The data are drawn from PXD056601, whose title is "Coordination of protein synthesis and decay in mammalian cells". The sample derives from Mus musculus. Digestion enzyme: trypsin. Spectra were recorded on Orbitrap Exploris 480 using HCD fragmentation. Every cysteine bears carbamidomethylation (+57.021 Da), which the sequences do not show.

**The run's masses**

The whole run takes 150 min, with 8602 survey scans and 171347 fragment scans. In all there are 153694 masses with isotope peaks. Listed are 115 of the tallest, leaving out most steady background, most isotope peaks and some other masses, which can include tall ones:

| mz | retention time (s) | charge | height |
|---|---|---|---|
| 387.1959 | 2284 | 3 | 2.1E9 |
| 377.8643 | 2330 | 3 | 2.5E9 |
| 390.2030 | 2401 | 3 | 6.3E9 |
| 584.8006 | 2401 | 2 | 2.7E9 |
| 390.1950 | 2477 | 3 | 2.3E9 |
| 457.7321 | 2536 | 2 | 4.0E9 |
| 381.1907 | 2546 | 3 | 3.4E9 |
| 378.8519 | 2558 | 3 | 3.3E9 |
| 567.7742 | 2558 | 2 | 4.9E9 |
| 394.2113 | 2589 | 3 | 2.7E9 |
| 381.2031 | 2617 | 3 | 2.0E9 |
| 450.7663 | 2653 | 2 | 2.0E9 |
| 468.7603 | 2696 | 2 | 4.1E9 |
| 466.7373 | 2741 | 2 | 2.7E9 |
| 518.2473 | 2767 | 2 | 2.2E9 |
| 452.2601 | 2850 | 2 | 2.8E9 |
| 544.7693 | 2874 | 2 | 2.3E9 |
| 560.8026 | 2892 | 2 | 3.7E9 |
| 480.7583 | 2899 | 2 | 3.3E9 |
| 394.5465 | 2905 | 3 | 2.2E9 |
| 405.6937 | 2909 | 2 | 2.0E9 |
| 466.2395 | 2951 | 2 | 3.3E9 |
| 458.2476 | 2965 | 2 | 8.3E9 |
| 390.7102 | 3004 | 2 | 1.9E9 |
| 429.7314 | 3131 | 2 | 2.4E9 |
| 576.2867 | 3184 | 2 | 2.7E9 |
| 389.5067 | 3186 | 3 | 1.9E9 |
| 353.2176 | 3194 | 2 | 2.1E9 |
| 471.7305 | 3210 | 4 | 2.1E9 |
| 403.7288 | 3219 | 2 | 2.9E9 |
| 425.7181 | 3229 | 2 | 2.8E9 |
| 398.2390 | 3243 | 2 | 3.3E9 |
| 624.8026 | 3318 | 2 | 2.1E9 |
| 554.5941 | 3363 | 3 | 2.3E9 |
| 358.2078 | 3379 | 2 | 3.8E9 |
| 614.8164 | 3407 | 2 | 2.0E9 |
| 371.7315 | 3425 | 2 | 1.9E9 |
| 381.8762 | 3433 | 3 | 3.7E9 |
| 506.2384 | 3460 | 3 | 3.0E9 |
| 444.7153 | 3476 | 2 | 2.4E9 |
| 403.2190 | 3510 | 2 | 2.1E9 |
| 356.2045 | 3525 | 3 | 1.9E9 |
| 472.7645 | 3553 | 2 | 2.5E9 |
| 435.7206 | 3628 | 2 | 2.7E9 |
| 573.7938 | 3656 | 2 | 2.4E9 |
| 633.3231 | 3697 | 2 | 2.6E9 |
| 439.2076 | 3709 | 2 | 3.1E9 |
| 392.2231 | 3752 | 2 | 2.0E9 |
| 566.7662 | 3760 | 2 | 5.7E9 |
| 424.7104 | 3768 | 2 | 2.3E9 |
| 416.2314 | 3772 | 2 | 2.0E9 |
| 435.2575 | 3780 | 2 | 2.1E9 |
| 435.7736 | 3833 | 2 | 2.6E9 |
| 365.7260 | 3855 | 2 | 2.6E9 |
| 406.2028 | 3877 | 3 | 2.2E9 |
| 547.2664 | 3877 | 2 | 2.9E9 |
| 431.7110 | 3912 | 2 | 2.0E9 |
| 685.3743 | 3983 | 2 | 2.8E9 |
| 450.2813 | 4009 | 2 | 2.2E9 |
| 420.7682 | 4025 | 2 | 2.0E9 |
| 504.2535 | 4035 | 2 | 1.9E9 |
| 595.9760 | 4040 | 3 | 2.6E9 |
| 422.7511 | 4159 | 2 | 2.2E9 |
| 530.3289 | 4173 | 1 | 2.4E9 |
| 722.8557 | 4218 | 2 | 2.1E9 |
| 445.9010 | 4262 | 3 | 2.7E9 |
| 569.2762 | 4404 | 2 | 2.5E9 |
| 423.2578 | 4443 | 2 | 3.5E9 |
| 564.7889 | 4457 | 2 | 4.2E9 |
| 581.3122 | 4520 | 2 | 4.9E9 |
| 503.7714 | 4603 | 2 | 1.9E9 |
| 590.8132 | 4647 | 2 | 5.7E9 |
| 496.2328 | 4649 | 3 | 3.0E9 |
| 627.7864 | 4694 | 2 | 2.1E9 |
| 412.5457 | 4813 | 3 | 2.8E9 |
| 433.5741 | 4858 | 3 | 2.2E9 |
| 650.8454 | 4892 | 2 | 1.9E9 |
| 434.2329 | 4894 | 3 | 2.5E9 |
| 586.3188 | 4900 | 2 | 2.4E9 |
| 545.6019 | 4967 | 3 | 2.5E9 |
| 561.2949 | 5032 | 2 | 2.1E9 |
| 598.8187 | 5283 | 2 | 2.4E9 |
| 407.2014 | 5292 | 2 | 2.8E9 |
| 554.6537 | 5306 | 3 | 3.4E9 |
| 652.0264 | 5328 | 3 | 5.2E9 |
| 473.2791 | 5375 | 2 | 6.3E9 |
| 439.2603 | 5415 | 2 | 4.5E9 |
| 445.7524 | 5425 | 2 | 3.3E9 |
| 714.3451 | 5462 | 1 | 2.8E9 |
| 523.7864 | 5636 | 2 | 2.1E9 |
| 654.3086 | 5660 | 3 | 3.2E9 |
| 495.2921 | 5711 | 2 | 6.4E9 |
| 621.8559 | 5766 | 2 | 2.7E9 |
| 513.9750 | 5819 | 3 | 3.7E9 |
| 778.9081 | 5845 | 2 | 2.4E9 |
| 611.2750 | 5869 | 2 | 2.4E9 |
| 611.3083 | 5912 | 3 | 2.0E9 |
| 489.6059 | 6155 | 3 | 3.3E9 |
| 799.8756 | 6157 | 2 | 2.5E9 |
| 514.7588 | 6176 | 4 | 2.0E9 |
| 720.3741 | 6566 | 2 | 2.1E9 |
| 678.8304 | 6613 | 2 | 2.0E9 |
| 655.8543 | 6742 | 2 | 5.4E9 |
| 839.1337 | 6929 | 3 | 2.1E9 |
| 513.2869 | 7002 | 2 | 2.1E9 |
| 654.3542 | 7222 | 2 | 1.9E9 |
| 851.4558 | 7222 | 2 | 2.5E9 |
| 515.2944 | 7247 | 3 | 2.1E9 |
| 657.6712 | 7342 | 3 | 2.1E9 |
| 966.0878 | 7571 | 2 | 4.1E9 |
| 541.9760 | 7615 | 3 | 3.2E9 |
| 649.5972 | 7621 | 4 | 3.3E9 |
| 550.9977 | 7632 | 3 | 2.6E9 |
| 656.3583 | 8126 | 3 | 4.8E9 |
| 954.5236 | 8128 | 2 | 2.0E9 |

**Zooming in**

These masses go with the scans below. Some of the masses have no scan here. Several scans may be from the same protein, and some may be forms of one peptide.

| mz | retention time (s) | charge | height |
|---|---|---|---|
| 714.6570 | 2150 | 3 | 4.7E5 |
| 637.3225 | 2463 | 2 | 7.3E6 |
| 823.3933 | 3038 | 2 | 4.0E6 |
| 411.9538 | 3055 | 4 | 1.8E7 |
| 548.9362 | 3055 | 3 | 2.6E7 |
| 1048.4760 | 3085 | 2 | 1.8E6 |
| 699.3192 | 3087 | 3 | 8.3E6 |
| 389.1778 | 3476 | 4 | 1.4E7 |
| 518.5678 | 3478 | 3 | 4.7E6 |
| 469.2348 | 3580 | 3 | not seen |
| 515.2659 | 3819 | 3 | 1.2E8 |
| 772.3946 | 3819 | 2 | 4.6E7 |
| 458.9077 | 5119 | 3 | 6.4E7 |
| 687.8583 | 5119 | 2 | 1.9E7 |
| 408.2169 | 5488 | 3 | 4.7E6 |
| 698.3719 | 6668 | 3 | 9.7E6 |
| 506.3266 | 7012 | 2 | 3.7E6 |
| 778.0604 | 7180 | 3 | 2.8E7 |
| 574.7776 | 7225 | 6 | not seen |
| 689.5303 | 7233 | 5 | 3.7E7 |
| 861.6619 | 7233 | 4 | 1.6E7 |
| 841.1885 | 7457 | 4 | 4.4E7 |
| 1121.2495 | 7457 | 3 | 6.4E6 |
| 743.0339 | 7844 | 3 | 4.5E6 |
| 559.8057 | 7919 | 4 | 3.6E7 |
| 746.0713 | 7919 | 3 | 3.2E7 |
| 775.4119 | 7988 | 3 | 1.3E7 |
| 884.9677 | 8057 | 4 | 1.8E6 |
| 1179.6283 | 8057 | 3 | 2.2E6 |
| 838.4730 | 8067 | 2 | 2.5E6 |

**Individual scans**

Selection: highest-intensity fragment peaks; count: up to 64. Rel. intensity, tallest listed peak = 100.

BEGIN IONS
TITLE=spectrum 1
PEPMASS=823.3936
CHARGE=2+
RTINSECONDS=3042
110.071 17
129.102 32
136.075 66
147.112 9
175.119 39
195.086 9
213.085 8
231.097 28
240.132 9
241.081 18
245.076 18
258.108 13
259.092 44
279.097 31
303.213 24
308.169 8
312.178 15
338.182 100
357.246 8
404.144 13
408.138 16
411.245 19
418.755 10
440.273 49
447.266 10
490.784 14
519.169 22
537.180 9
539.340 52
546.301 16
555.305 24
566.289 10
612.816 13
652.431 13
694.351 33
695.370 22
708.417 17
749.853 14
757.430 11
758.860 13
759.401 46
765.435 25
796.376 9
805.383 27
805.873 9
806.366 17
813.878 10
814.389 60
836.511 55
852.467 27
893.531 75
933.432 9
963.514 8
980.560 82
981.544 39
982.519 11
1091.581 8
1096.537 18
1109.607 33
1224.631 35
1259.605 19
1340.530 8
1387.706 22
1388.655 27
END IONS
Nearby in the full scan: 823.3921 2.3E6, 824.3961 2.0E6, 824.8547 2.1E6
Peak labels:
- y_1, 147.112
- y_2, 303.213
- y_3, 440.273
- y_4, 539.340
- y_5, 652.431
- y_7, 836.511
- y_7^2, 418.755
- y_8, 893.531
- y_8^2, 447.266
- y_9, 980.560
- y_9^2, 490.784
- y_10, 1109.607
- y_10^2, 555.305
- y_11, 1224.631
- y_11^2, 612.816
- y_12, 1387.706
- y_12^2, 694.351
- y_13^2, 758.860
- b_2, 259.092
- b_4, 537.180
- y_1-H2O, 129.102
- y_10-H2O, 1091.581
- y_10-H2O^2, 546.301
- b_2-H2O, 241.081
- b_3-H2O, 404.144
- b_4-H2O, 519.169
- a_2, 231.097
- parent-H2O^2, 814.389
- internal DE, 245.076
- internal YD, 279.097
- internal EYD, 408.138
- imm. H, 110.071
- imm. Y, 136.075
Match: Q[Deamidated]EYDESGPSIVHRK
Conf.: almost certain
Source protein: Actin, cytoplasmic 2 (Actg1, P63260) (or a close relative)

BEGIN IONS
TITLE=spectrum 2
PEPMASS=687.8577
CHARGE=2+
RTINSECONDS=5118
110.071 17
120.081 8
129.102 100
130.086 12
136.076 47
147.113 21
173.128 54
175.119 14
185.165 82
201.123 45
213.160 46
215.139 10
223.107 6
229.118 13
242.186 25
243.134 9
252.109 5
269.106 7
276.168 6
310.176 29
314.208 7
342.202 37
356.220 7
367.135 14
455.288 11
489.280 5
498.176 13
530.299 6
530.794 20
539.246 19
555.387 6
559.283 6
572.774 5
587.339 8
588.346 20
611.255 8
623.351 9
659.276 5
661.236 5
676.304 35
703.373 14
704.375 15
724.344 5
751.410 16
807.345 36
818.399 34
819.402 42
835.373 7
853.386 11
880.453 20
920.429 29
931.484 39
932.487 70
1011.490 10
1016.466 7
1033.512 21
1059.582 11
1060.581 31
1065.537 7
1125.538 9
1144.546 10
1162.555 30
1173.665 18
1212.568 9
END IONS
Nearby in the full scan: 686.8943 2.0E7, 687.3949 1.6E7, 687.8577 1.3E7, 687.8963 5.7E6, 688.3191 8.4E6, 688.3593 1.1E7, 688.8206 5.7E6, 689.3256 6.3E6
Peak labels:
- y_1, 147.113
- y_2, 310.176
- y_4, 539.246
- y_5, 676.304
- y_6, 807.345
- y_7, 920.429
- y_8, 1033.512
- y_9, 1162.555
- b_2, 213.160
- b_3, 342.202
- b_4, 455.288
- b_9, 1065.537
- y_1-H2O, 129.102
- y_1-NH3, 130.086
- y_5-NH3, 659.276
- y_9-H2O, 1144.546
- y_9-H2O^2, 572.774
- a_2, 185.165
- a_3, 314.208
- internal EL-CO, 215.139
- internal VE, 229.118
- internal EL, 243.134
- internal HN, 252.109
- internal MH, 269.106
- internal ELL, 356.220
- internal HND, 367.135
- internal MHND, 498.176
- imm. H, 110.071
- imm. Y, 136.076
Match: LVELLMHNDYK
Conf.: almost certain
Source protein: Importin subunit alpha-7 (Kpna6, O35345) (or a close relative)
Probably mixed in: SILKIDDVVNTR (2+), giving y_1 175.119, b_2 201.123, y_2 276.168, y_4 489.280, b_5 555.387, y_5 588.346, y_6 703.373, y_7 818.399, y_8 931.484, y_9 1059.582

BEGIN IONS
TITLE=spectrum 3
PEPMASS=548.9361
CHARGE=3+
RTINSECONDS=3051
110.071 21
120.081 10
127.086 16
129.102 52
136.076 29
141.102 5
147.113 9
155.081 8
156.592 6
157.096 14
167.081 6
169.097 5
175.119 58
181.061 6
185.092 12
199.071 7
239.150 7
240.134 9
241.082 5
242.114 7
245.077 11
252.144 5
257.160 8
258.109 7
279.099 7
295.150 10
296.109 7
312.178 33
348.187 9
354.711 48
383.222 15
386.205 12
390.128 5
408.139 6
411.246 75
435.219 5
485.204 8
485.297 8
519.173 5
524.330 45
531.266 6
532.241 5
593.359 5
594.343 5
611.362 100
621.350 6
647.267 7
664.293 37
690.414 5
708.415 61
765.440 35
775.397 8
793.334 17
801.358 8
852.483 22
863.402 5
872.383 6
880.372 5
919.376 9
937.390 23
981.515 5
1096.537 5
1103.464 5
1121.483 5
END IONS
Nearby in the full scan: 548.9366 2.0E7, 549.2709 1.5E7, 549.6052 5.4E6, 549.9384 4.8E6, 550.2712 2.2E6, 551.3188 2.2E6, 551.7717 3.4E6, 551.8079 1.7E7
Peak labels:
- y_1, 175.119
- y_2, 312.178
- y_2^2, 156.592
- y_3, 411.246
- y_4, 524.330
- y_5, 611.362
- y_6, 708.415
- y_6^2, 354.711
- y_7, 765.440
- y_7^2, 383.222
- y_9, 981.515
- y_10, 1096.537
- b_2, 257.160
- b_3, 386.205
- b_5, 664.293
- b_6, 793.334
- b_7, 880.372
- b_8, 937.390
- b_10, 1121.483
- y_2-NH3, 295.150
- b_2-H2O, 239.150
- b_2-NH3, 240.134
- b_2-H2O^2, 120.081
- b_3-NH3^2, 185.092
- b_4-NH3, 532.241
- b_5-NH3, 647.267
- b_8-H2O, 919.376
- b_10-H2O, 1103.464
- internal GP-CO, 127.086
- internal GP, 155.081
- internal SGP, 242.114
- internal DE, 245.077
- internal QE, 258.109
- internal YD, 279.099
- internal EYD-H2O, 390.128
- internal EYD, 408.139
- imm. H, 110.071
- imm. Y, 136.076
Match: KQEYDESGPSIVHR
Conf.: almost certain
Source protein: Actin, cytoplasmic 2 (Actg1, P63260) (or a close relative)

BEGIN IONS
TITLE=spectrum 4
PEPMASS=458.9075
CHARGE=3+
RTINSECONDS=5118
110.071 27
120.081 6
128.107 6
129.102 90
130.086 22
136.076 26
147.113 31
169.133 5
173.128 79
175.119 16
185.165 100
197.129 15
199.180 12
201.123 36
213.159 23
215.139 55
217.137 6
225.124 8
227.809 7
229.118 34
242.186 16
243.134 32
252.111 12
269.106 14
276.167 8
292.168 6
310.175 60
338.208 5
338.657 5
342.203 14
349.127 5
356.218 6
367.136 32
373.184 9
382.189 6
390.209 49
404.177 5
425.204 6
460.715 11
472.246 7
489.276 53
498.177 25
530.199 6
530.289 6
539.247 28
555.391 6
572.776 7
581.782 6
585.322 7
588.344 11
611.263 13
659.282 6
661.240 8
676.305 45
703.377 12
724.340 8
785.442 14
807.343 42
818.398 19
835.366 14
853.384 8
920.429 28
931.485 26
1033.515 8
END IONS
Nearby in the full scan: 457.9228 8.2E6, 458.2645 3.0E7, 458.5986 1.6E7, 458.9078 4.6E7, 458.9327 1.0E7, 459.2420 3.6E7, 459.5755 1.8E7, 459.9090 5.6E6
The same neutral mass as scan 2, in a different charge state and at about the same time. Shared peaks include scan 2's b_3, y_1, y_2, y_4, y_5, y_6, y_7 and y_8.
Peak labels:
- y_1, 147.113
- y_2, 310.175
- y_3, 425.204
- y_4, 539.247
- y_5, 676.305
- y_5^2, 338.657
- y_6, 807.343
- y_6^2, 404.177
- y_7, 920.429
- y_7^2, 460.715
- y_8, 1033.515
- y_9^2, 581.782
- b_2, 213.159
- b_3, 342.203
- y_1-H2O, 129.102
- y_1-NH3, 130.086
- y_2-H2O, 292.168
- y_5-NH3, 659.282
- y_9-H2O^2, 572.776
- a_2, 185.165
- internal ELL-H2O, 338.208
- internal ELL, 356.218
- internal HND, 367.136
- internal LMH, 382.189
- internal MHND, 498.177
- internal HNDY, 530.199
- imm. H, 110.071
- imm. Y, 136.076
Match: LVELLMHNDYK
Conf.: almost certain
Source protein: Importin subunit alpha-7 (Kpna6, O35345) (or a close relative)
Probably mixed in: SILKIDDVVNTR (3+), giving y_1 175.119, b_2 201.123, y_2 276.167, y_3 390.209, y_4 489.276, b_5 555.391, y_5 588.344, y_6 703.377, b_7 785.442, y_7 818.398, y_8 931.485

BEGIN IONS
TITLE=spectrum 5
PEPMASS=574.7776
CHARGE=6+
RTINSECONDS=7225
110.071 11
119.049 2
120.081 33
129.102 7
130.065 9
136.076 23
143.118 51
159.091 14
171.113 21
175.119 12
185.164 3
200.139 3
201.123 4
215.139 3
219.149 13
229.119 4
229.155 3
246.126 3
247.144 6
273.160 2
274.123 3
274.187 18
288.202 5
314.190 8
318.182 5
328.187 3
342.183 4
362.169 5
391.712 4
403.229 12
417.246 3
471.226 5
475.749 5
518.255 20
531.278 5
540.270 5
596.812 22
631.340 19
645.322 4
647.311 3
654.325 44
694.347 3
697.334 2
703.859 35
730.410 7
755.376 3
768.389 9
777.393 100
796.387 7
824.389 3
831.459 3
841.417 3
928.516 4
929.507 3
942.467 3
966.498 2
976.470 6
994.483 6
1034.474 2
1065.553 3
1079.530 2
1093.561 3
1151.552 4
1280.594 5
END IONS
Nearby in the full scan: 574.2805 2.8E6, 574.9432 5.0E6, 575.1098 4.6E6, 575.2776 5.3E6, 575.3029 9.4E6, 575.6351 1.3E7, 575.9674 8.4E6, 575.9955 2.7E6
Peak labels:
- y_1, 175.119
- y_2, 288.202
- y_3, 417.246
- y_4, 531.278
- y_5, 694.347
- y_6, 841.417
- y_7, 942.467
- y_8, 1079.530
- y_8^2, 540.270
- b_6, 697.334
- y_6-NH3, 824.389
- b_11-NH3^2, 647.311
- imm. H, 110.071
- imm. F, 120.081
- imm. Y, 136.076
- imm. W, 159.091
Match: YPIEHGIVTNWDDMEKIWHHTFYNELR
Conf.: highly likely
Source protein: Actin, cytoplasmic 2 (Actg1, P63260) (or a close relative)

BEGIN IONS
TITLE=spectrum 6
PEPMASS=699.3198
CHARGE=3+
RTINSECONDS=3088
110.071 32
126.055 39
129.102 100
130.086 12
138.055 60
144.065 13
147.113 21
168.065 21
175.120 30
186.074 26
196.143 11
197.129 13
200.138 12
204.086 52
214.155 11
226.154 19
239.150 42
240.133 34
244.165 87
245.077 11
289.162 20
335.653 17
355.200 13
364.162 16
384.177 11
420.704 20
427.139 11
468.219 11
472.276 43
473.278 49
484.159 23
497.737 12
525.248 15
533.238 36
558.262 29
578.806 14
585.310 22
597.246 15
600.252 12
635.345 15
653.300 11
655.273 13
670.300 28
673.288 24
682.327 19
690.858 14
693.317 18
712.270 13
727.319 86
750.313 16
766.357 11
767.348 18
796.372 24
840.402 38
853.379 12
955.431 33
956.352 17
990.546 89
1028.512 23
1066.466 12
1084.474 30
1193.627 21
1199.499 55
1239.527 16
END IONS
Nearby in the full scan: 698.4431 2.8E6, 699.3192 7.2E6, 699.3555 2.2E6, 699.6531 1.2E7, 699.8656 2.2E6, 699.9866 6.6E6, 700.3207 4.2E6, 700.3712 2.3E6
Peak labels:
- y_1, 147.113
- y_2, 244.165
- y_4, 533.238
- y_5, 670.300
- y_5^2, 335.653
- y_6, 727.319
- y_6^2, 364.162
- y_7, 840.402
- y_7^2, 420.704
- y_8, 955.431
- y_9, 1084.474
- y_10, 1199.499
- y_10^2, 600.252
- y_1-H2O, 129.102
- y_1-NH3, 130.086
- y_2-H2O, 226.154
- y_3-H2O, 355.200
- y_9-H2O, 1066.466
- b_2-H2O, 239.150
- b_2-NH3, 240.133
- b_4-NH3, 468.219
- b_6-NH3, 653.300
- b_7-H2O, 766.357
- b_7-NH3, 767.348
- b_7-NH3^2, 384.177
- b_9-H2O^2, 497.737
- b_11-NH3, 1239.527
- parent-H2O^3, 693.317
- internal DE, 245.077
- internal HCE, 427.139
- internal GHCE, 484.159
- imm. H, 110.071
Match: QKNNGQNLDEDLGHCEPK
Conf.: almost certain
Source protein: GrpE protein homolog 1, mitochondrial (Grpel1, Q99LP6)

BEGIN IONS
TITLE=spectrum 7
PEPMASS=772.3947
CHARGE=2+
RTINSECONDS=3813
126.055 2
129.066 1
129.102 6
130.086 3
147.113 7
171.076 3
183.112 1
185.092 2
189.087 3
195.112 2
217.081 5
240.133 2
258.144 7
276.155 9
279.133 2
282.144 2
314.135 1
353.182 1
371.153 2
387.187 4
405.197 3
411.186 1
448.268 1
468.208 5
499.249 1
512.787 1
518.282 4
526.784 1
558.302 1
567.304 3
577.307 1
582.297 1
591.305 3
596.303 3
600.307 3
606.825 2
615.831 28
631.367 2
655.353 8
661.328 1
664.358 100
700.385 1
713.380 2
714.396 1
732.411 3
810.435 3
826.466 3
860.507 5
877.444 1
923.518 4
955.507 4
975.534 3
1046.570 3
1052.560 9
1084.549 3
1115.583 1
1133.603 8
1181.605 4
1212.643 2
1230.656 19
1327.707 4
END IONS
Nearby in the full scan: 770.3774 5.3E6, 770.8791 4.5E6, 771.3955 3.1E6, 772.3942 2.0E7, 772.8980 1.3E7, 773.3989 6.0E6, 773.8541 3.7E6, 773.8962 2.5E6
Peak labels:
- y_1, 147.113
- y_2, 276.155
- y_3, 405.197
- y_4, 518.282
- y_5, 631.367
- y_6, 732.411
- y_7, 860.507
- y_8, 975.534
- y_9, 1046.570
- y_10, 1133.603
- y_10^2, 567.304
- y_11, 1230.656
- y_11^2, 615.831
- y_12, 1327.707
- y_12^2, 664.358
- b_2, 217.081
- b_3, 314.135
- b_4, 411.186
- y_1-H2O, 129.102
- y_1-NH3, 130.086
- y_2-H2O, 258.144
- y_3-H2O, 387.187
- y_6-H2O, 714.396
- y_10-H2O, 1115.583
- y_10-H2O^2, 558.302
- y_11-H2O, 1212.643
- y_11-H2O^2, 606.825
- y_12-H2O^2, 655.353
- a_2, 189.087
- internal PS, 185.092
- internal PP, 195.112
- internal PPS, 282.144
- internal PPSA, 353.182
- internal PSAD, 371.153
- internal PPSAD, 468.208
- internal PSADK, 499.249
- internal PPSADK, 596.303
Match: TDPPSADKTLLEEK
Conf.: almost certain
Source protein: GrpE protein homolog 1, mitochondrial (Grpel1, Q99LP6)

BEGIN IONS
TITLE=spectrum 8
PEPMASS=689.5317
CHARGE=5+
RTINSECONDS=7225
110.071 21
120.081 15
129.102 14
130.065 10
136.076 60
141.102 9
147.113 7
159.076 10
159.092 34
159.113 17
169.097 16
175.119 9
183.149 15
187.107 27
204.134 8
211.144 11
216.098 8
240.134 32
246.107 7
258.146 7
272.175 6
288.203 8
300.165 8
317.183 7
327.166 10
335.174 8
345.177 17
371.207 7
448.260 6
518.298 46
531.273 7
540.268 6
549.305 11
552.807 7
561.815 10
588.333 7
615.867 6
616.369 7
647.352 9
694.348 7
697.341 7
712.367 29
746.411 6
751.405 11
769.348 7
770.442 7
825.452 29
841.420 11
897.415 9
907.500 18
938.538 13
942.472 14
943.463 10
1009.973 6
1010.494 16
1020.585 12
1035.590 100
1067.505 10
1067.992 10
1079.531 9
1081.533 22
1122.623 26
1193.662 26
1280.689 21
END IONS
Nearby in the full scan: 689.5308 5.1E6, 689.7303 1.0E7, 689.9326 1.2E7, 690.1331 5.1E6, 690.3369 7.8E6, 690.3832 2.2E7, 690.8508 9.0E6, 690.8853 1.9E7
Same neutral mass as scan 5, in a different charge state and at about the same time. The peaks in common include that scan's b_6, y_1, y_2, y_5, y_6, y_7, y_8 and y_8^2.
Peak labels:
- y_1, 175.119
- y_2, 288.203
- y_5, 694.348
- y_6, 841.420
- y_7, 942.472
- y_8, 1079.531
- y_8^2, 540.268
- y_15^2, 1009.973
- y_16^2, 1067.505
- b_6, 697.341
- y_14-H2O^2, 943.463
- internal PIEHGI, 647.352
- imm. H, 110.071
- imm. F, 120.081
- imm. Y, 136.076
- imm. W, 159.092
Match: YPIEHGIVTNWDDMEKIWHHTFYNELR
Conf.: highly likely
Source protein: Actin, cytoplasmic 2 (Actg1, P63260) (or a close relative)
Probably mixed in: VSASPLLYTLMGK (2+), giving y_1 147.113, b_2 187.107, y_2 204.134, b_3 258.146, y_3 335.174, b_4 345.177, y_4 448.260, y_5 549.305, y_6 712.367, y_7 825.452, y_8 938.538, y_9 1035.590, y_10 1122.623, y_11 1193.662, y_12 1280.689

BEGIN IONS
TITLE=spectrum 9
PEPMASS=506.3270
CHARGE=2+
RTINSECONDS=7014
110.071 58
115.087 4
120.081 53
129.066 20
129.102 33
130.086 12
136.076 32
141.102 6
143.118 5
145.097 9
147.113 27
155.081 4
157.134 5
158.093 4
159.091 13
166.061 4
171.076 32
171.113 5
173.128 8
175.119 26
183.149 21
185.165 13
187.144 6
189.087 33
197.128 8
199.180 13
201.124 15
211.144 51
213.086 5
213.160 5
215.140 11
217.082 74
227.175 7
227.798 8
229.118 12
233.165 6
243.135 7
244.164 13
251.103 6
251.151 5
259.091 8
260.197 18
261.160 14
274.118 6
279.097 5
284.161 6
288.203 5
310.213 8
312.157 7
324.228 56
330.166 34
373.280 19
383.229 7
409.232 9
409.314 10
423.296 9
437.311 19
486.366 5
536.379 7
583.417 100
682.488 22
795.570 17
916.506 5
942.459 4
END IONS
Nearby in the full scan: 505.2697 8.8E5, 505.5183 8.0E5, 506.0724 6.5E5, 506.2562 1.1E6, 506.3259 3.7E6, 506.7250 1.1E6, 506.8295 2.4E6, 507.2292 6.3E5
Peak labels:
- y_1, 147.113
- y_2, 260.197
- y_3, 373.280
- y_4, 486.366
- y_5, 583.417
- y_6, 682.488
- y_7, 795.570
- b_2, 217.082
- b_3, 330.166
- y_1-H2O, 129.102
- y_1-NH3, 130.086
- b_3-H2O, 312.157
- a_2, 189.087
- internal LVP, 310.213
- internal PLL, 324.228
- internal LVPL, 423.296
- internal PLLL, 437.311
Match: TDLVPLLLK
Conf.: almost certain
Source protein: Ankyrin repeat domain-containing protein 27 (Ankrd27, Q3UMR0)

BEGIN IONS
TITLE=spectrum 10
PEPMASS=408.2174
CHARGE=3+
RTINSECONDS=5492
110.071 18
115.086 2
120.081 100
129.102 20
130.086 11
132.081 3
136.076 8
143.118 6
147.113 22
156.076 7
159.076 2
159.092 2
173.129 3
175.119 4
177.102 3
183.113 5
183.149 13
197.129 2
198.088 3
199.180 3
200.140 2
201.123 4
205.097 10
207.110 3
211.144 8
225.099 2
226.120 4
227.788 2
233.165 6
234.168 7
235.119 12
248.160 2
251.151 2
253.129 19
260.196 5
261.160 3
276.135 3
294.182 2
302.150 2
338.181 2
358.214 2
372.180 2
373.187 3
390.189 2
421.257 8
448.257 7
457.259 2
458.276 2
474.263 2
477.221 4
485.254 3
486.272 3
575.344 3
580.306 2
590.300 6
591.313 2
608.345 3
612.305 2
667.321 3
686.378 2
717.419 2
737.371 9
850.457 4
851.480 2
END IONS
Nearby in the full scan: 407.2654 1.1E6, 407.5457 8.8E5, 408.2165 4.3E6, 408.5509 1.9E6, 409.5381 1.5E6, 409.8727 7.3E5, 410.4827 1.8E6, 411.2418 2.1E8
Peak labels:
- y_1, 156.076
- y_2, 253.129
- y_3, 390.189
- y_4, 477.221
- y_5, 590.300
- y_6, 737.371
- y_7, 850.457
- y_8^2, 474.263
- b_2, 205.097
- b_3, 276.135
- b_4, 373.187
- b_5, 486.272
- y_2-H2O, 235.119
- y_3-H2O, 372.180
- a_2, 177.102
- a_5, 458.276
- internal LS-CO, 173.129
- internal LS-H2O, 183.113
- internal PL-CO, 183.149
- internal LS, 201.123
- internal PL, 211.144
- internal SH, 225.099
- internal GAP, 226.120
- internal LF-CO, 233.165
- internal LF, 261.160
- internal LSH, 338.181
- internal PLF, 358.214
- internal FLSH, 485.254
- imm. H, 110.071
- imm. F, 120.081
Match: FGAPLFLSHPH
Conf.: almost certain
Source protein: Scavenger receptor class B member 1 (Scarb1, Q61009)

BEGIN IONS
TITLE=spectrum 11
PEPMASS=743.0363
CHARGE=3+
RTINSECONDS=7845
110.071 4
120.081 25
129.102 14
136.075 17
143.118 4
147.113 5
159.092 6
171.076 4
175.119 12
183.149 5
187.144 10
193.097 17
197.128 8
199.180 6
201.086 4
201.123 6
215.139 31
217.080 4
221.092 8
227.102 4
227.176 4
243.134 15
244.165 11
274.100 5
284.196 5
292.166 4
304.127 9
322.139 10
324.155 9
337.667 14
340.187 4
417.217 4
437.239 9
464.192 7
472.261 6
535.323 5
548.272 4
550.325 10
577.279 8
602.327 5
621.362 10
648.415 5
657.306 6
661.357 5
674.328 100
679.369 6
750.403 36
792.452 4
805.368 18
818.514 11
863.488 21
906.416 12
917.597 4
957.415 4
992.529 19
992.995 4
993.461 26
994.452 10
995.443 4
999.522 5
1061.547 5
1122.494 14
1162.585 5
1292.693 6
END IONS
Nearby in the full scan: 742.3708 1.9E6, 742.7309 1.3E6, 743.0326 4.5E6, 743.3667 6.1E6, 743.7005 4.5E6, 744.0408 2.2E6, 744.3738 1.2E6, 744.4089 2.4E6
Peak labels:
- y_1, 175.119
- y_3, 464.192
- y_4, 577.279
- y_5, 674.328
- y_5^2, 337.667
- y_6, 805.368
- y_7, 906.416
- y_8, 993.461
- y_9, 1122.494
- y_17^2, 992.995
- b_2, 243.134
- b_3, 340.187
- b_4, 437.239
- b_6, 679.369
- b_7, 792.452
- b_8, 863.488
- b_9, 992.529
- y_5-NH3, 657.306
- b_5-H2O, 548.272
- b_6-H2O, 661.357
- a_2, 215.139
- internal LL-CO, 199.180
- internal AE, 201.086
- internal ES, 217.080
- internal PE, 227.102
- internal LL, 227.176
- internal PPE, 324.155
- internal PPELL, 550.325
- internal PPELLA, 621.362
Match: ELPPELLAEIESTMPLCER
Conf.: almost certain
Source protein: Nipped-B-like protein (Nipbl, Q6KCD5)
Probably mixed in: GYTLLSEGIDEMVGIIYKPK (3+), giving y_1 147.113, b_2 221.092, y_2 244.165, b_3 322.139, y_4 535.323, y_7 818.514, y_11 1292.693

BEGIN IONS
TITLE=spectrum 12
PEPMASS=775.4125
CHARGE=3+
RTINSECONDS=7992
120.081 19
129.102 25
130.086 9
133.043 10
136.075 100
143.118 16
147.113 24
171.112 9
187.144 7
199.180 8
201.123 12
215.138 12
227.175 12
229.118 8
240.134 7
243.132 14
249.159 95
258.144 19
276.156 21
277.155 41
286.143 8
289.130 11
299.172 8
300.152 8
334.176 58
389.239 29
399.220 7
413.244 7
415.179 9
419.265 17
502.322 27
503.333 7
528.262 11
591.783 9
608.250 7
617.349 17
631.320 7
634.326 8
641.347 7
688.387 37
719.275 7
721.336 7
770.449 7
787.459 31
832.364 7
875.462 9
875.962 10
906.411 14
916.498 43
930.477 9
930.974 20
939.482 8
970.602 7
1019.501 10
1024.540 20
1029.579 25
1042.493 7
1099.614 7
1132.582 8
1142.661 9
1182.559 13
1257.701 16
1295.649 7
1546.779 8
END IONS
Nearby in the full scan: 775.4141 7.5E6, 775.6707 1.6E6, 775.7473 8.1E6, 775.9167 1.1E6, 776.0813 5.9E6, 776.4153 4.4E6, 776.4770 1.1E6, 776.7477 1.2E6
Peak labels:
- y_1, 147.113
- y_2, 276.156
- y_3, 389.239
- y_4, 502.322
- y_5, 617.349
- y_6, 688.387
- y_7, 787.459
- y_8, 916.498
- y_9, 1029.579
- y_10, 1142.661
- y_11, 1257.701
- y_15^2, 875.462
- y_16^2, 939.482
- y_18^2, 1024.540
- b_2, 277.155
- b_3, 334.176
- b_10, 1182.559
- b_10^2, 591.783
- b_11, 1295.649
- y_1-H2O, 129.102
- y_1-NH3, 130.086
- y_2-H2O, 258.144
- y_16-H2O^2, 930.477
- y_16-NH3^2, 930.974
- a_2, 249.159
- internal GI-CO, 143.118
- internal GI, 171.112
- internal LL-CO, 199.180
- internal DL-CO, 201.123
- internal LE-CO, 215.138
- internal LL, 227.175
- internal DL, 229.118
- internal LE, 243.132
- internal GIQ, 299.172
- internal VADI, 399.220
- internal EVAD, 415.179
- imm. F, 120.081
- imm. C(cam), 133.043
- imm. Y, 136.075
- y_15^2 iso1, 875.962
Match: LYGIQGFCKDLLEVADILEK
Conf.: almost certain
Source protein: GrpE protein homolog 1, mitochondrial (Grpel1, Q99LP6)

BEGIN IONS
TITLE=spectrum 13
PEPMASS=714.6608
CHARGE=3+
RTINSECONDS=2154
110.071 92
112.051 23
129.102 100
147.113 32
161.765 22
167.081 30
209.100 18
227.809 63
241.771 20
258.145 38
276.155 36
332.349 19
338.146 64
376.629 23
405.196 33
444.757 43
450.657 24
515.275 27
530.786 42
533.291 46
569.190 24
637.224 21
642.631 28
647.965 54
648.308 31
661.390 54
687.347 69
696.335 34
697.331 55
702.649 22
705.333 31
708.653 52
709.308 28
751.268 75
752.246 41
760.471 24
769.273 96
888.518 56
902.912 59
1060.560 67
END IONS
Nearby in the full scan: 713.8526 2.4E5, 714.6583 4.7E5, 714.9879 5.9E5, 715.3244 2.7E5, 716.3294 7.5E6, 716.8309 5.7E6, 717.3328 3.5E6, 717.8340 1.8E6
Peak labels:
- y_1, 147.113
- y_2, 276.155
- y_3, 405.196
- y_4, 533.291
- y_5, 661.390
- y_8, 888.518
- y_8^2, 444.757
- y_10, 1060.560
- y_10^2, 530.786
- y_13^2, 687.347
- y_17^2, 902.912
- y_18^3, 647.965
- b_3, 338.146
- b_7, 769.273
- y_1-H2O, 129.102
- y_2-H2O, 258.145
- y_4-H2O, 515.275
- b_6-H2O, 637.224
- b_7-H2O, 751.268
- b_7-NH3, 752.246
- b_7-NH3^2, 376.629
- parent-H2O^3, 708.653
- imm. H, 110.071
Match: EAHSDDNPSEGDGAVKKEEK
Conf.: highly likely
Source protein: Rho guanine nucleotide exchange factor 12 (Arhgef12, Q8R4H2)

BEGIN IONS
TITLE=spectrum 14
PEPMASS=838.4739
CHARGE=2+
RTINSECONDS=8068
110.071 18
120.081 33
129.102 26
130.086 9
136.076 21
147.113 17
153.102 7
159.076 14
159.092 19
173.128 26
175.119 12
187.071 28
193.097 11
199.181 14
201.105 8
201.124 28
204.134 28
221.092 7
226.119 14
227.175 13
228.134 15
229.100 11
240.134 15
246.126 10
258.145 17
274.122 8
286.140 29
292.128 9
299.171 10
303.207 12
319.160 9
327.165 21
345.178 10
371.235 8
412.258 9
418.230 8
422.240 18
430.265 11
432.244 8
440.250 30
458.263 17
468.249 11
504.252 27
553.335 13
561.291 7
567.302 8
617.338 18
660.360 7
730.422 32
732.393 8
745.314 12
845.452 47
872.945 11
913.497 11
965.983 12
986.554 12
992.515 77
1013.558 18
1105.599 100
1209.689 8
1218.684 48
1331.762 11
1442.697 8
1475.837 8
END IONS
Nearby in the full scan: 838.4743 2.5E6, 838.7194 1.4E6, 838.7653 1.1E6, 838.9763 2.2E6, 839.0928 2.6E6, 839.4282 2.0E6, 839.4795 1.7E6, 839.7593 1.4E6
Peak labels:
- y_1, 147.113
- y_9, 1105.599
- y_10, 1218.684
- b_5, 458.263
- y_1-H2O, 129.102
- y_1-NH3, 130.086
- y_2-NH3, 201.124
- b_2-H2O, 153.102
- b_5-H2O, 440.250
- b_6-H2O, 553.335
- a_5, 430.265
- internal GIS-H2O, 240.134
- internal GIS, 258.145
- internal NIA, 299.171
- internal GISS, 345.178
- imm. F, 120.081
Match: LGISSLQEFKQNIAK
Conf.: more likely than not
Runners-up: LGSISLQEFKQNIAK (less likely)
These differ by one swap of neighbours.
Source protein: Tumor protein D52 (Tpd52, Q62393), if the peptide is right

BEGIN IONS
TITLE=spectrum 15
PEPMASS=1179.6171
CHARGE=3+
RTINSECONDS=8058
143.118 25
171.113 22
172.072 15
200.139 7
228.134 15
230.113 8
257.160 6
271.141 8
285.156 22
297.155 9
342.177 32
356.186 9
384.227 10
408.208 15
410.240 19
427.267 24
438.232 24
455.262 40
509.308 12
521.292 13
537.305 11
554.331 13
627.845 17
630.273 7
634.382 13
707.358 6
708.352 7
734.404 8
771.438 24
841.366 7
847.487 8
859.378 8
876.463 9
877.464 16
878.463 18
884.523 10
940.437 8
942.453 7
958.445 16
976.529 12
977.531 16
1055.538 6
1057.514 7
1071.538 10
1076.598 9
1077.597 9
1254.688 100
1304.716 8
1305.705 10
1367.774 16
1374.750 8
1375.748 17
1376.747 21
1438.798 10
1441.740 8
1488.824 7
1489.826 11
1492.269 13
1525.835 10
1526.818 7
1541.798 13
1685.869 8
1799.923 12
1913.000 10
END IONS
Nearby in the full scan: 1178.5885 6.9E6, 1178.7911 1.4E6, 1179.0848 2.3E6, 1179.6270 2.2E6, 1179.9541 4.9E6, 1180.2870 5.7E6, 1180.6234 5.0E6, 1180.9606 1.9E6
Peak labels:
- y_4, 408.208
- y_5, 521.292
- y_6, 634.382
- y_7, 771.438
- y_8, 884.523
- y_11, 1254.688
- y_11^2, 627.845
- y_12, 1367.774
- y_13, 1438.798
- y_14, 1525.835
- y_15, 1685.869
- y_16, 1799.923
- y_17, 1913.000
- y_26^2, 1441.740
- y_27^2, 1492.269
- y_28^2, 1541.798
- b_2, 171.113
- b_3, 228.134
- b_4, 342.177
- b_5, 455.262
- b_6, 554.331
- b_10, 942.453
- b_11, 1055.538
- b_5-NH3, 438.232
- b_6-NH3, 537.305
- a_2, 143.118
- a_3, 200.139
- a_5, 427.267
- internal GN, 172.072
- internal QT, 230.113
- internal VGN, 271.141
- internal GNI, 285.156
- internal VGNI, 384.227
- internal PCLLHL, 734.404
Match: AVGNIVTGDDIQTQVILNCSALPCLLHLLSSSK
Conf.: almost certain
Source protein: Importin subunit alpha-7 (Kpna6, O35345)

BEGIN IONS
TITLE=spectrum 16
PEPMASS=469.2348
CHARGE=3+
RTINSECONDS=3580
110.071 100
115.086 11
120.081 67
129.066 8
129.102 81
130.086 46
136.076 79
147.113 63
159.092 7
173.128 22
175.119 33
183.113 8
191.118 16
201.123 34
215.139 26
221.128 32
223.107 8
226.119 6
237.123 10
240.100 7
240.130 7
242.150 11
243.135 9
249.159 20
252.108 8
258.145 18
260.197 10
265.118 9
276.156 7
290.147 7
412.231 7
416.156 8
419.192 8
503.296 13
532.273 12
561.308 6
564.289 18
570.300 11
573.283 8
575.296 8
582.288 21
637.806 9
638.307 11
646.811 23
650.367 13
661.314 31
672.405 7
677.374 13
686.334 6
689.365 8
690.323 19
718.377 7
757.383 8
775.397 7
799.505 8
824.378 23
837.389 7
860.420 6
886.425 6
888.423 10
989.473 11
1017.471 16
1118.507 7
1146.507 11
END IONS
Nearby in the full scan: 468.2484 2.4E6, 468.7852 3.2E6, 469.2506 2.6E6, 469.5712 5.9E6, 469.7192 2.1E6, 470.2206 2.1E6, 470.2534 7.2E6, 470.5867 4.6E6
Peak labels:
- y_1, 147.113
- y_2, 276.156
- y_9^2, 582.288
- y_10^2, 646.811
- b_2, 243.135
- y_1-H2O, 129.102
- y_1-NH3, 130.086
- y_2-H2O, 258.145
- y_9-H2O^2, 573.283
- y_10-H2O^2, 637.806
- y_10-NH3^2, 638.307
- a_2, 215.139
Match: LEEQLRETMEK
Conf.: highly likely
Source protein: GrpE protein homolog 1, mitochondrial (Grpel1, Q99LP6)

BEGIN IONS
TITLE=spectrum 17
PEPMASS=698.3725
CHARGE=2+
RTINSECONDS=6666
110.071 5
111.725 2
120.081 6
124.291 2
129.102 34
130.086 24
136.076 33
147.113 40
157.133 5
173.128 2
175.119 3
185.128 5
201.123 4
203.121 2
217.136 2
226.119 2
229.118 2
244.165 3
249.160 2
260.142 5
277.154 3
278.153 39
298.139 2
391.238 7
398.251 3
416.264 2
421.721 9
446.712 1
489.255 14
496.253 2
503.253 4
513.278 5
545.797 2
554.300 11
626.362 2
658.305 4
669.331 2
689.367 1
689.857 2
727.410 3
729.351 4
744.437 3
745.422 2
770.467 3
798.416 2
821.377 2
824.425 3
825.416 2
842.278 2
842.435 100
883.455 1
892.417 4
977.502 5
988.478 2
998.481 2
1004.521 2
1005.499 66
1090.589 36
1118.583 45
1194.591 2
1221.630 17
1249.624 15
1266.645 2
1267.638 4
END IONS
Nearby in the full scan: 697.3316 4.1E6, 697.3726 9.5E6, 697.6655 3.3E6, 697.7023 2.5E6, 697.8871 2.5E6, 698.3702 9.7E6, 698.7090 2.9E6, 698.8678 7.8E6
Peak labels:
- y_1, 147.113
- y_2, 278.153
- y_3, 391.238
- y_4, 554.300
- y_5, 669.331
- y_7, 883.455
- y_8, 998.481
- b_2, 185.128
- b_4, 398.251
- b_5, 513.278
- b_6, 626.362
- b_7, 727.410
- b_8, 842.435
- b_8^2, 421.721
- b_9, 1005.499
- b_9^2, 503.253
- b_10, 1118.583
- b_11, 1249.624
- y_1-H2O, 129.102
- y_1-NH3, 130.086
- y_2-H2O, 260.142
- y_10-NH3, 1194.591
- b_5-NH3, 496.253
- b_8-H2O, 824.425
- b_8-NH3, 825.416
- b_9-NH3, 988.478
- a_2, 157.133
- a_9, 977.502
- a_10, 1090.589
- a_11, 1221.630
- parent-H2O^2, 689.367
- parent-NH3^2, 689.857
- internal DL-CO, 201.123
- internal DL, 229.118
- internal YL-CO, 249.160
- internal YL, 277.154
- imm. Y, 136.076
Match: LAGRDLTDYLMK
Conf.: almost certain
Source protein: Actin, cytoplasmic 2 (Actg1, P63260) (or a close relative)

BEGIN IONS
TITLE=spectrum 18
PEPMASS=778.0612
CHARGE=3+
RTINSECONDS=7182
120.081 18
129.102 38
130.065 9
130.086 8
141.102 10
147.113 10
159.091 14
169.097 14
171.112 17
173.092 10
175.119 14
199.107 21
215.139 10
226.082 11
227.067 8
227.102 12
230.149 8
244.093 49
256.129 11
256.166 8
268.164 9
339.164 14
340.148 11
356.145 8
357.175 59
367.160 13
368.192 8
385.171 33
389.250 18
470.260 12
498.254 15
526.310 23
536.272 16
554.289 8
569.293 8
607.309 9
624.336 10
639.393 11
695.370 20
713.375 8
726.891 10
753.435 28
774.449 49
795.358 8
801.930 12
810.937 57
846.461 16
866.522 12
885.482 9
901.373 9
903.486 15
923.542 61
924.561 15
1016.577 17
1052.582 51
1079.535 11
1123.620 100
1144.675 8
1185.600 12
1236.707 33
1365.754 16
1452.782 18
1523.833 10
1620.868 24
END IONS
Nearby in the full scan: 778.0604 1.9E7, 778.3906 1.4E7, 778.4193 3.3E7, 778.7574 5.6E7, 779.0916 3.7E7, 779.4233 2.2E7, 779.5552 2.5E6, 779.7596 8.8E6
Peak labels:
- y_1, 147.113
- y_7, 774.449
- y_8, 903.486
- y_9, 1016.577
- y_10, 1144.675
- b_2, 199.107
- b_8, 901.373
- y_1-H2O, 129.102
- y_1-NH3, 130.086
- y_8-H2O, 885.482
- a_2, 171.112
- imm. F, 120.081
- imm. W, 159.091
Match: TPEEESIDWTKIEPGVNFLK
Conf.: highly likely
Source protein: Vesicular integral-membrane protein VIP36 (Lman2, Q9DBH5)
Probably mixed in: QDLLTAAPASEIAEGLNLHTIR (3+), giving y_1 175.119, b_2 244.093, b_3 357.175, y_3 389.250, b_4 470.260, y_4 526.310, y_5 639.393, y_6 753.435, y_7 866.522, y_8 923.542, y_9 1052.582, y_10 1123.620, y_11 1236.707, y_12 1365.754, y_13 1452.782, y_15 1620.868

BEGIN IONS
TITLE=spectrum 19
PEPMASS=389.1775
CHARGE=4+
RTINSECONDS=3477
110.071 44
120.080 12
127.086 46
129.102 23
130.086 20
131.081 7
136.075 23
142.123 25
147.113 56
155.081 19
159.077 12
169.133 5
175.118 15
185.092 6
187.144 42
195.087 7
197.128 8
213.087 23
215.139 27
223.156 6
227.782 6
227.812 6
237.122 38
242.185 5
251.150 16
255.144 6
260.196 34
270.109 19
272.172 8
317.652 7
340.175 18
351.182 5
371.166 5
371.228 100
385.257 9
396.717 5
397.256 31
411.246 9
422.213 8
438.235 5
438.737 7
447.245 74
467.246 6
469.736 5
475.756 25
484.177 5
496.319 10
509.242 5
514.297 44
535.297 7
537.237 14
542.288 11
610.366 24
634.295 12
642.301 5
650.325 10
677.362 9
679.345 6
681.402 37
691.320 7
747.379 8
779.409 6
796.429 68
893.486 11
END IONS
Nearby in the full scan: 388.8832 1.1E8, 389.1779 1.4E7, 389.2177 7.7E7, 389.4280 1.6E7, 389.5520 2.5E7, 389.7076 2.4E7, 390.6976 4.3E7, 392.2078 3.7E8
Peak labels:
- y_1, 175.118
- y_3, 411.246
- y_4, 542.288
- y_5, 679.345
- y_5^2, 340.175
- y_6^2, 396.717
- b_2, 195.087
- b_5, 484.177
- y_7-NH3^2, 469.736
- imm. H, 110.071
- imm. Y, 136.075
Match: HGSSDDYLHMVHR
Conf.: highly likely
Source protein: Nipped-B-like protein (Nipbl, Q6KCD5)
Probably mixed in: ITGPDANVHLK (3+), giving y_1 147.113, b_2 215.139, y_2 260.196, y_3 397.256, y_5 610.366, y_6 681.402, y_7 796.429, y_8 893.486

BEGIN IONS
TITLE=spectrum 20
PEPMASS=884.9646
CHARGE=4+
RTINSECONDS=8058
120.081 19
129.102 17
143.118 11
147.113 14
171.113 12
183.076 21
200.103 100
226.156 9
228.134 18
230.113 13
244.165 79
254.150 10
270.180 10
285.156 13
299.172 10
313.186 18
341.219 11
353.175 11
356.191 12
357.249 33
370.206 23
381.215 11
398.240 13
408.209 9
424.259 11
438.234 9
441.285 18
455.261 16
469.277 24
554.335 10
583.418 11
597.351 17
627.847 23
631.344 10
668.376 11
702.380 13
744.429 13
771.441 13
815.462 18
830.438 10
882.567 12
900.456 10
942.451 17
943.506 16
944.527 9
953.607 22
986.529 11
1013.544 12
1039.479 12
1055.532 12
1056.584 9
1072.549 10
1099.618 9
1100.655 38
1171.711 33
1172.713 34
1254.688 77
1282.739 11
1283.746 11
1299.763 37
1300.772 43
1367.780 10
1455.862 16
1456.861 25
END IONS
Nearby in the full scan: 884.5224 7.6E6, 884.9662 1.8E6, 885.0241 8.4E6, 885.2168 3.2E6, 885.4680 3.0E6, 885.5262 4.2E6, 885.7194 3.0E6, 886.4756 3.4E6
The same neutral mass as scan 15, at another charge and at about the same time. Shared peaks include scan 15's b_5, b_10, b_11, y_4, y_7, y_11, y_11^2 and y_12.
Peak labels:
- y_1, 147.113
- y_4, 408.209
- y_7, 771.441
- y_11, 1254.688
- y_11^2, 627.847
- y_12, 1367.780
- y_16^2, 900.456
- y_18^2, 1013.544
- b_2, 171.113
- b_3, 228.134
- b_5, 455.261
- b_10, 942.451
- b_11, 1055.532
- y_1-H2O, 129.102
- b_5-NH3, 438.234
- a_2, 143.118
- internal GNI, 285.156
- internal QVI, 341.219
Match: AVGNIVTGDDIQTQVILNCSALPCLLHLLSSSK
Conf.: highly likely
Source protein: Importin subunit alpha-7 (Kpna6, O35345)

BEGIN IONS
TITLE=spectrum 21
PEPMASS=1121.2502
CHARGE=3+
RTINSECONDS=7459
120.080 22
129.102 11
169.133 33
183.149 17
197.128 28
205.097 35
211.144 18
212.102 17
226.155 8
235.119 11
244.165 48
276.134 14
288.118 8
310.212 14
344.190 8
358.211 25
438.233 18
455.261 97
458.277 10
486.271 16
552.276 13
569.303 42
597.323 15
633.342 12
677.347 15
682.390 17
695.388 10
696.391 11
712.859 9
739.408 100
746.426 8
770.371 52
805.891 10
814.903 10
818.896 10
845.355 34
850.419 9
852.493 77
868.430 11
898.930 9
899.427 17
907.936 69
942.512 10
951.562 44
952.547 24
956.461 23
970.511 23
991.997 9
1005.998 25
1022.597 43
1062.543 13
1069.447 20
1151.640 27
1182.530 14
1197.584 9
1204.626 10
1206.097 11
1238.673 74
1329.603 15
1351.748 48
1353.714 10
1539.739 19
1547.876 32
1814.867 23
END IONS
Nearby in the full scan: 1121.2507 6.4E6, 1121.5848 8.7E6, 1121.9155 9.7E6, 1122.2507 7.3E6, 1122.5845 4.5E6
Against scan 10, the neutral mass is about 2139.10 Da heavier. The peaks in common include that scan's b_2, b_3 and b_5.
Peak labels:
- y_2, 244.165
- y_3, 358.211
- y_4, 455.261
- y_5, 569.303
- y_6, 682.390
- y_7, 739.408
- y_8, 852.493
- y_9, 951.562
- y_10, 1022.597
- y_11, 1151.640
- y_12, 1238.673
- y_13, 1351.748
- y_15, 1547.876
- b_2, 205.097
- b_3, 276.134
- b_5, 486.271
- b_6, 633.342
- b_7, 746.426
- b_9, 970.511
- b_11, 1204.626
- b_14^2, 814.903
- b_15^2, 850.419
- b_16, 1814.867
- b_16^2, 907.936
- b_17^2, 956.461
- b_18^2, 1005.998
- b_19^2, 1062.543
- b_22^2, 1206.097
- y_1-H2O, 129.102
- y_2-H2O, 226.155
- y_4-NH3, 438.233
- y_5-NH3, 552.276
- b_14-H2O^2, 805.891
- b_16-H2O^2, 898.930
- b_16-NH3^2, 899.427
- b_22-NH3^2, 1197.584
- a_5, 458.277
- a_9, 942.512
- internal PV-CO, 169.133
- internal PL-CO, 183.149
- internal PV, 197.128
- internal PL, 211.144
- internal NP, 212.102
- internal HP, 235.119
- internal SEA, 288.118
- internal PVL, 310.212
- internal PVLSEA, 597.323
- internal PLFLSH, 695.388
- imm. F, 120.080
Match: FGAPLFLSHPHFYNADPVLSEAVLGLNPNPK
Conf.: almost certain
Source protein: Scavenger receptor class B member 1 (Scarb1, Q61009)

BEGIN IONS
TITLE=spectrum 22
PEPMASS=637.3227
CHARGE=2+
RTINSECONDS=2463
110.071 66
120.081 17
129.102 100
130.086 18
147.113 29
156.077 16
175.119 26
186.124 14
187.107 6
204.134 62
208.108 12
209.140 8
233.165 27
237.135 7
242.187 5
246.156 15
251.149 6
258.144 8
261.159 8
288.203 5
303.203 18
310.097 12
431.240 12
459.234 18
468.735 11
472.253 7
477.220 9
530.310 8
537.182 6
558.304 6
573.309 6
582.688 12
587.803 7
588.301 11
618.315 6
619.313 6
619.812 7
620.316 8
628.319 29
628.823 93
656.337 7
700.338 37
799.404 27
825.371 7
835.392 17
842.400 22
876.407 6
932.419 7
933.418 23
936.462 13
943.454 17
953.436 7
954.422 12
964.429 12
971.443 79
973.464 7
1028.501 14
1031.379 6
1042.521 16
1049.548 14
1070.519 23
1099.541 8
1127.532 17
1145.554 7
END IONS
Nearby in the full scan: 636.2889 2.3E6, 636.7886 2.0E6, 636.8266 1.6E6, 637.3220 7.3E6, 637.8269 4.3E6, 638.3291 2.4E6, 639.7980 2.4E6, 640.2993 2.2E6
Peak labels:
- y_1, 147.113
- y_2, 204.134
- y_3, 303.203
- y_6, 618.315
- b_5, 656.337
- b_7, 842.400
- b_8, 971.443
- b_9, 1070.519
- b_10, 1127.532
- y_1-H2O, 129.102
- y_1-NH3, 130.086
- y_2-H2O, 186.124
- y_2-NH3, 187.107
- b_7-NH3, 825.371
- b_8-H2O, 953.436
- b_8-NH3, 954.422
- b_8-H2O^2, 477.220
- a_8, 943.454
- a_9, 1042.521
- a_10, 1099.541
- parent-H2O^2, 628.319
Match: QLREEGEEVGK
Conf.: almost certain
Source protein: Coiled-coil domain-containing protein 12 (Ccdc12, Q8R344)

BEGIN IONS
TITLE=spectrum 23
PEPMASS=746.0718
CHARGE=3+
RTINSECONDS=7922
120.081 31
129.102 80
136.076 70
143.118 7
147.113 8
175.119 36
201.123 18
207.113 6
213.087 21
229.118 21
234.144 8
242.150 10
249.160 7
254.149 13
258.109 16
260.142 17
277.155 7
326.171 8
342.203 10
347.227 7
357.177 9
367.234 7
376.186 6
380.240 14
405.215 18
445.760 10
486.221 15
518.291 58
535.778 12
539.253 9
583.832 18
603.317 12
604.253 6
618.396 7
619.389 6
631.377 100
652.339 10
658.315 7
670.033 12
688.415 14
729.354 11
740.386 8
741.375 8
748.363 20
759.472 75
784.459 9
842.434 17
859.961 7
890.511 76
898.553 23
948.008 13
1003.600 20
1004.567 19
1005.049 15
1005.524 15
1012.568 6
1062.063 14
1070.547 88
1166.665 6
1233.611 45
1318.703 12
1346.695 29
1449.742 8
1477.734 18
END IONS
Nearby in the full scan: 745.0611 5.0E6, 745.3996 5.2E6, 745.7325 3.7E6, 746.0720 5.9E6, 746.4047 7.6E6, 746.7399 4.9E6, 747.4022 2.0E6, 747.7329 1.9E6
Peak labels:
- y_1, 175.119
- y_4, 518.291
- y_5, 631.377
- y_6, 759.472
- y_6^2, 380.240
- y_7, 890.511
- y_7^2, 445.760
- y_8, 1003.600
- y_9, 1166.665
- y_9^2, 583.832
- y_16^2, 948.008
- y_17^3, 670.033
- y_18^2, 1062.063
- b_2, 229.118
- b_3, 342.203
- b_10, 1070.547
- b_10^2, 535.778
- b_11, 1233.611
- b_12, 1346.695
- b_13, 1477.734
- b_15^2, 859.961
- a_2, 201.123
- a_12, 1318.703
- a_13, 1449.742
- internal LAG, 242.150
- internal YL-CO, 249.160
- internal MK, 260.142
- internal YL, 277.155
- internal DLAG, 357.177
- imm. Y, 136.076
Match: LDLAGRDLTDYLMKILTER
Conf.: almost certain
Source protein: Actin, cytoplasmic 2 (Actg1, P63260) (or a close relative)

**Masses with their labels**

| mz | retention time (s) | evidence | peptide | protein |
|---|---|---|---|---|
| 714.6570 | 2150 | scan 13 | EAHSDDNPSEGDGAVKKEEK | Arhgef12 |
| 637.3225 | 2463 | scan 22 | QLREEGEEVGK | Ccdc12 |
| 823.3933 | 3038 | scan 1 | Q[Deamidated]EYDESGPSIVHRK | Actg1 (or a close relative) |
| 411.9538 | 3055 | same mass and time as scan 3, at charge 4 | KQEYDESGPSIVHR | Actg1 (or a close relative) |
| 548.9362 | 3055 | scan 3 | KQEYDESGPSIVHR | Actg1 (or a close relative) |
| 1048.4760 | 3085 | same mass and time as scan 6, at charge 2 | QKNNGQNLDEDLGHCEPK | Grpel1 |
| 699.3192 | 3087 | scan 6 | QKNNGQNLDEDLGHCEPK | Grpel1 |
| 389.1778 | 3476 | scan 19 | HGSSDDYLHMVHR | Nipbl |
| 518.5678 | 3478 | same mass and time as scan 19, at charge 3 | HGSSDDYLHMVHR | Nipbl |
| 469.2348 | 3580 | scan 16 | LEEQLRETMEK | Grpel1 |
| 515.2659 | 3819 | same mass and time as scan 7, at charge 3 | TDPPSADKTLLEEK | Grpel1 |
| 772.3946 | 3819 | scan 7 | TDPPSADKTLLEEK | Grpel1 |
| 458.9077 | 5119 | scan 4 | LVELLMHNDYK | Kpna6 (or a close relative) |
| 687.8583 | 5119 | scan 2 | LVELLMHNDYK | Kpna6 (or a close relative) |
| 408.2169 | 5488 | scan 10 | FGAPLFLSHPH | Scarb1 |
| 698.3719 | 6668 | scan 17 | LAGRDLTDYLMK | Actg1 (or a close relative) |
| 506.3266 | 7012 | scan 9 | TDLVPLLLK | Ankrd27 |
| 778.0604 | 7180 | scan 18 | TPEEESIDWTKIEPGVNFLK | Lman2 |
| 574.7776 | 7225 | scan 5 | YPIEHGIVTNWDDMEKIWHHTFYNELR | Actg1 (or a close relative) |
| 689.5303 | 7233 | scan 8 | YPIEHGIVTNWDDMEKIWHHTFYNELR | Actg1 (or a close relative) |
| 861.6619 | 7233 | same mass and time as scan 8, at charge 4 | YPIEHGIVTNWDDMEKIWHHTFYNELR | Actg1 (or a close relative) |
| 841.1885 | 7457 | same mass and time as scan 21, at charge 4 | FGAPLFLSHPHFYNADPVLSEAVLGLNPNPK | Scarb1 |
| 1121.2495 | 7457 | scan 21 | FGAPLFLSHPHFYNADPVLSEAVLGLNPNPK | Scarb1 |
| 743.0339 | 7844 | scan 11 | ELPPELLAEIESTMPLCER | Nipbl |
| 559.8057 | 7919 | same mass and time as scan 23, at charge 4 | LDLAGRDLTDYLMKILTER | Actg1 (or a close relative) |
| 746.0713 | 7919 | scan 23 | LDLAGRDLTDYLMKILTER | Actg1 (or a close relative) |
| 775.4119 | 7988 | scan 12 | LYGIQGFCKDLLEVADILEK | Grpel1 |
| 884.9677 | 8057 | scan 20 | AVGNIVTGDDIQTQVILNCSALPCLLHLLSSSK | Kpna6 |
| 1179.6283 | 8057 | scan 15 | AVGNIVTGDDIQTQVILNCSALPCLLHLLSSSK | Kpna6 |
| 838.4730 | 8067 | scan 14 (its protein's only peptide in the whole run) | LGISSLQEFKQNIAK (uncertain) | Tpd52, if the peptide is right (rests on one peptide) |

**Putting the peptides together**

- Scans 1, 3, 5, 8, 17 and 23: 5 peptides of Actin, cytoplasmic 2 (Actg1, P63260). These scans cover residues 69-95, 178-196 and 359-373 of its 375 residues. Each could also come from a close relative.
- Scans 2, 4, 15 and 20: 2 peptides of Importin subunit alpha-7 (Kpna6, O35345). These scans cover residues 299-309 and 317-349 of its 536 residues. 1 of the peptides could also come from a close relative.
- Scans 6, 7, 12 and 16: 4 peptides of GrpE protein homolog 1, mitochondrial (Grpel1, Q99LP6). These scans cover residues 33-64, 67-77 and 101-120 of its 217 residues.
- Scans 10 and 21: 2 peptides of Scavenger receptor class B member 1 (Scarb1, Q61009). These scans cover residues 336-366 of its 509 residues.
- Scans 11 and 19: 2 peptides of Nipped-B-like protein (Nipbl, Q6KCD5). These scans cover residues 241-253 and 1044-1062 of its 2798 residues.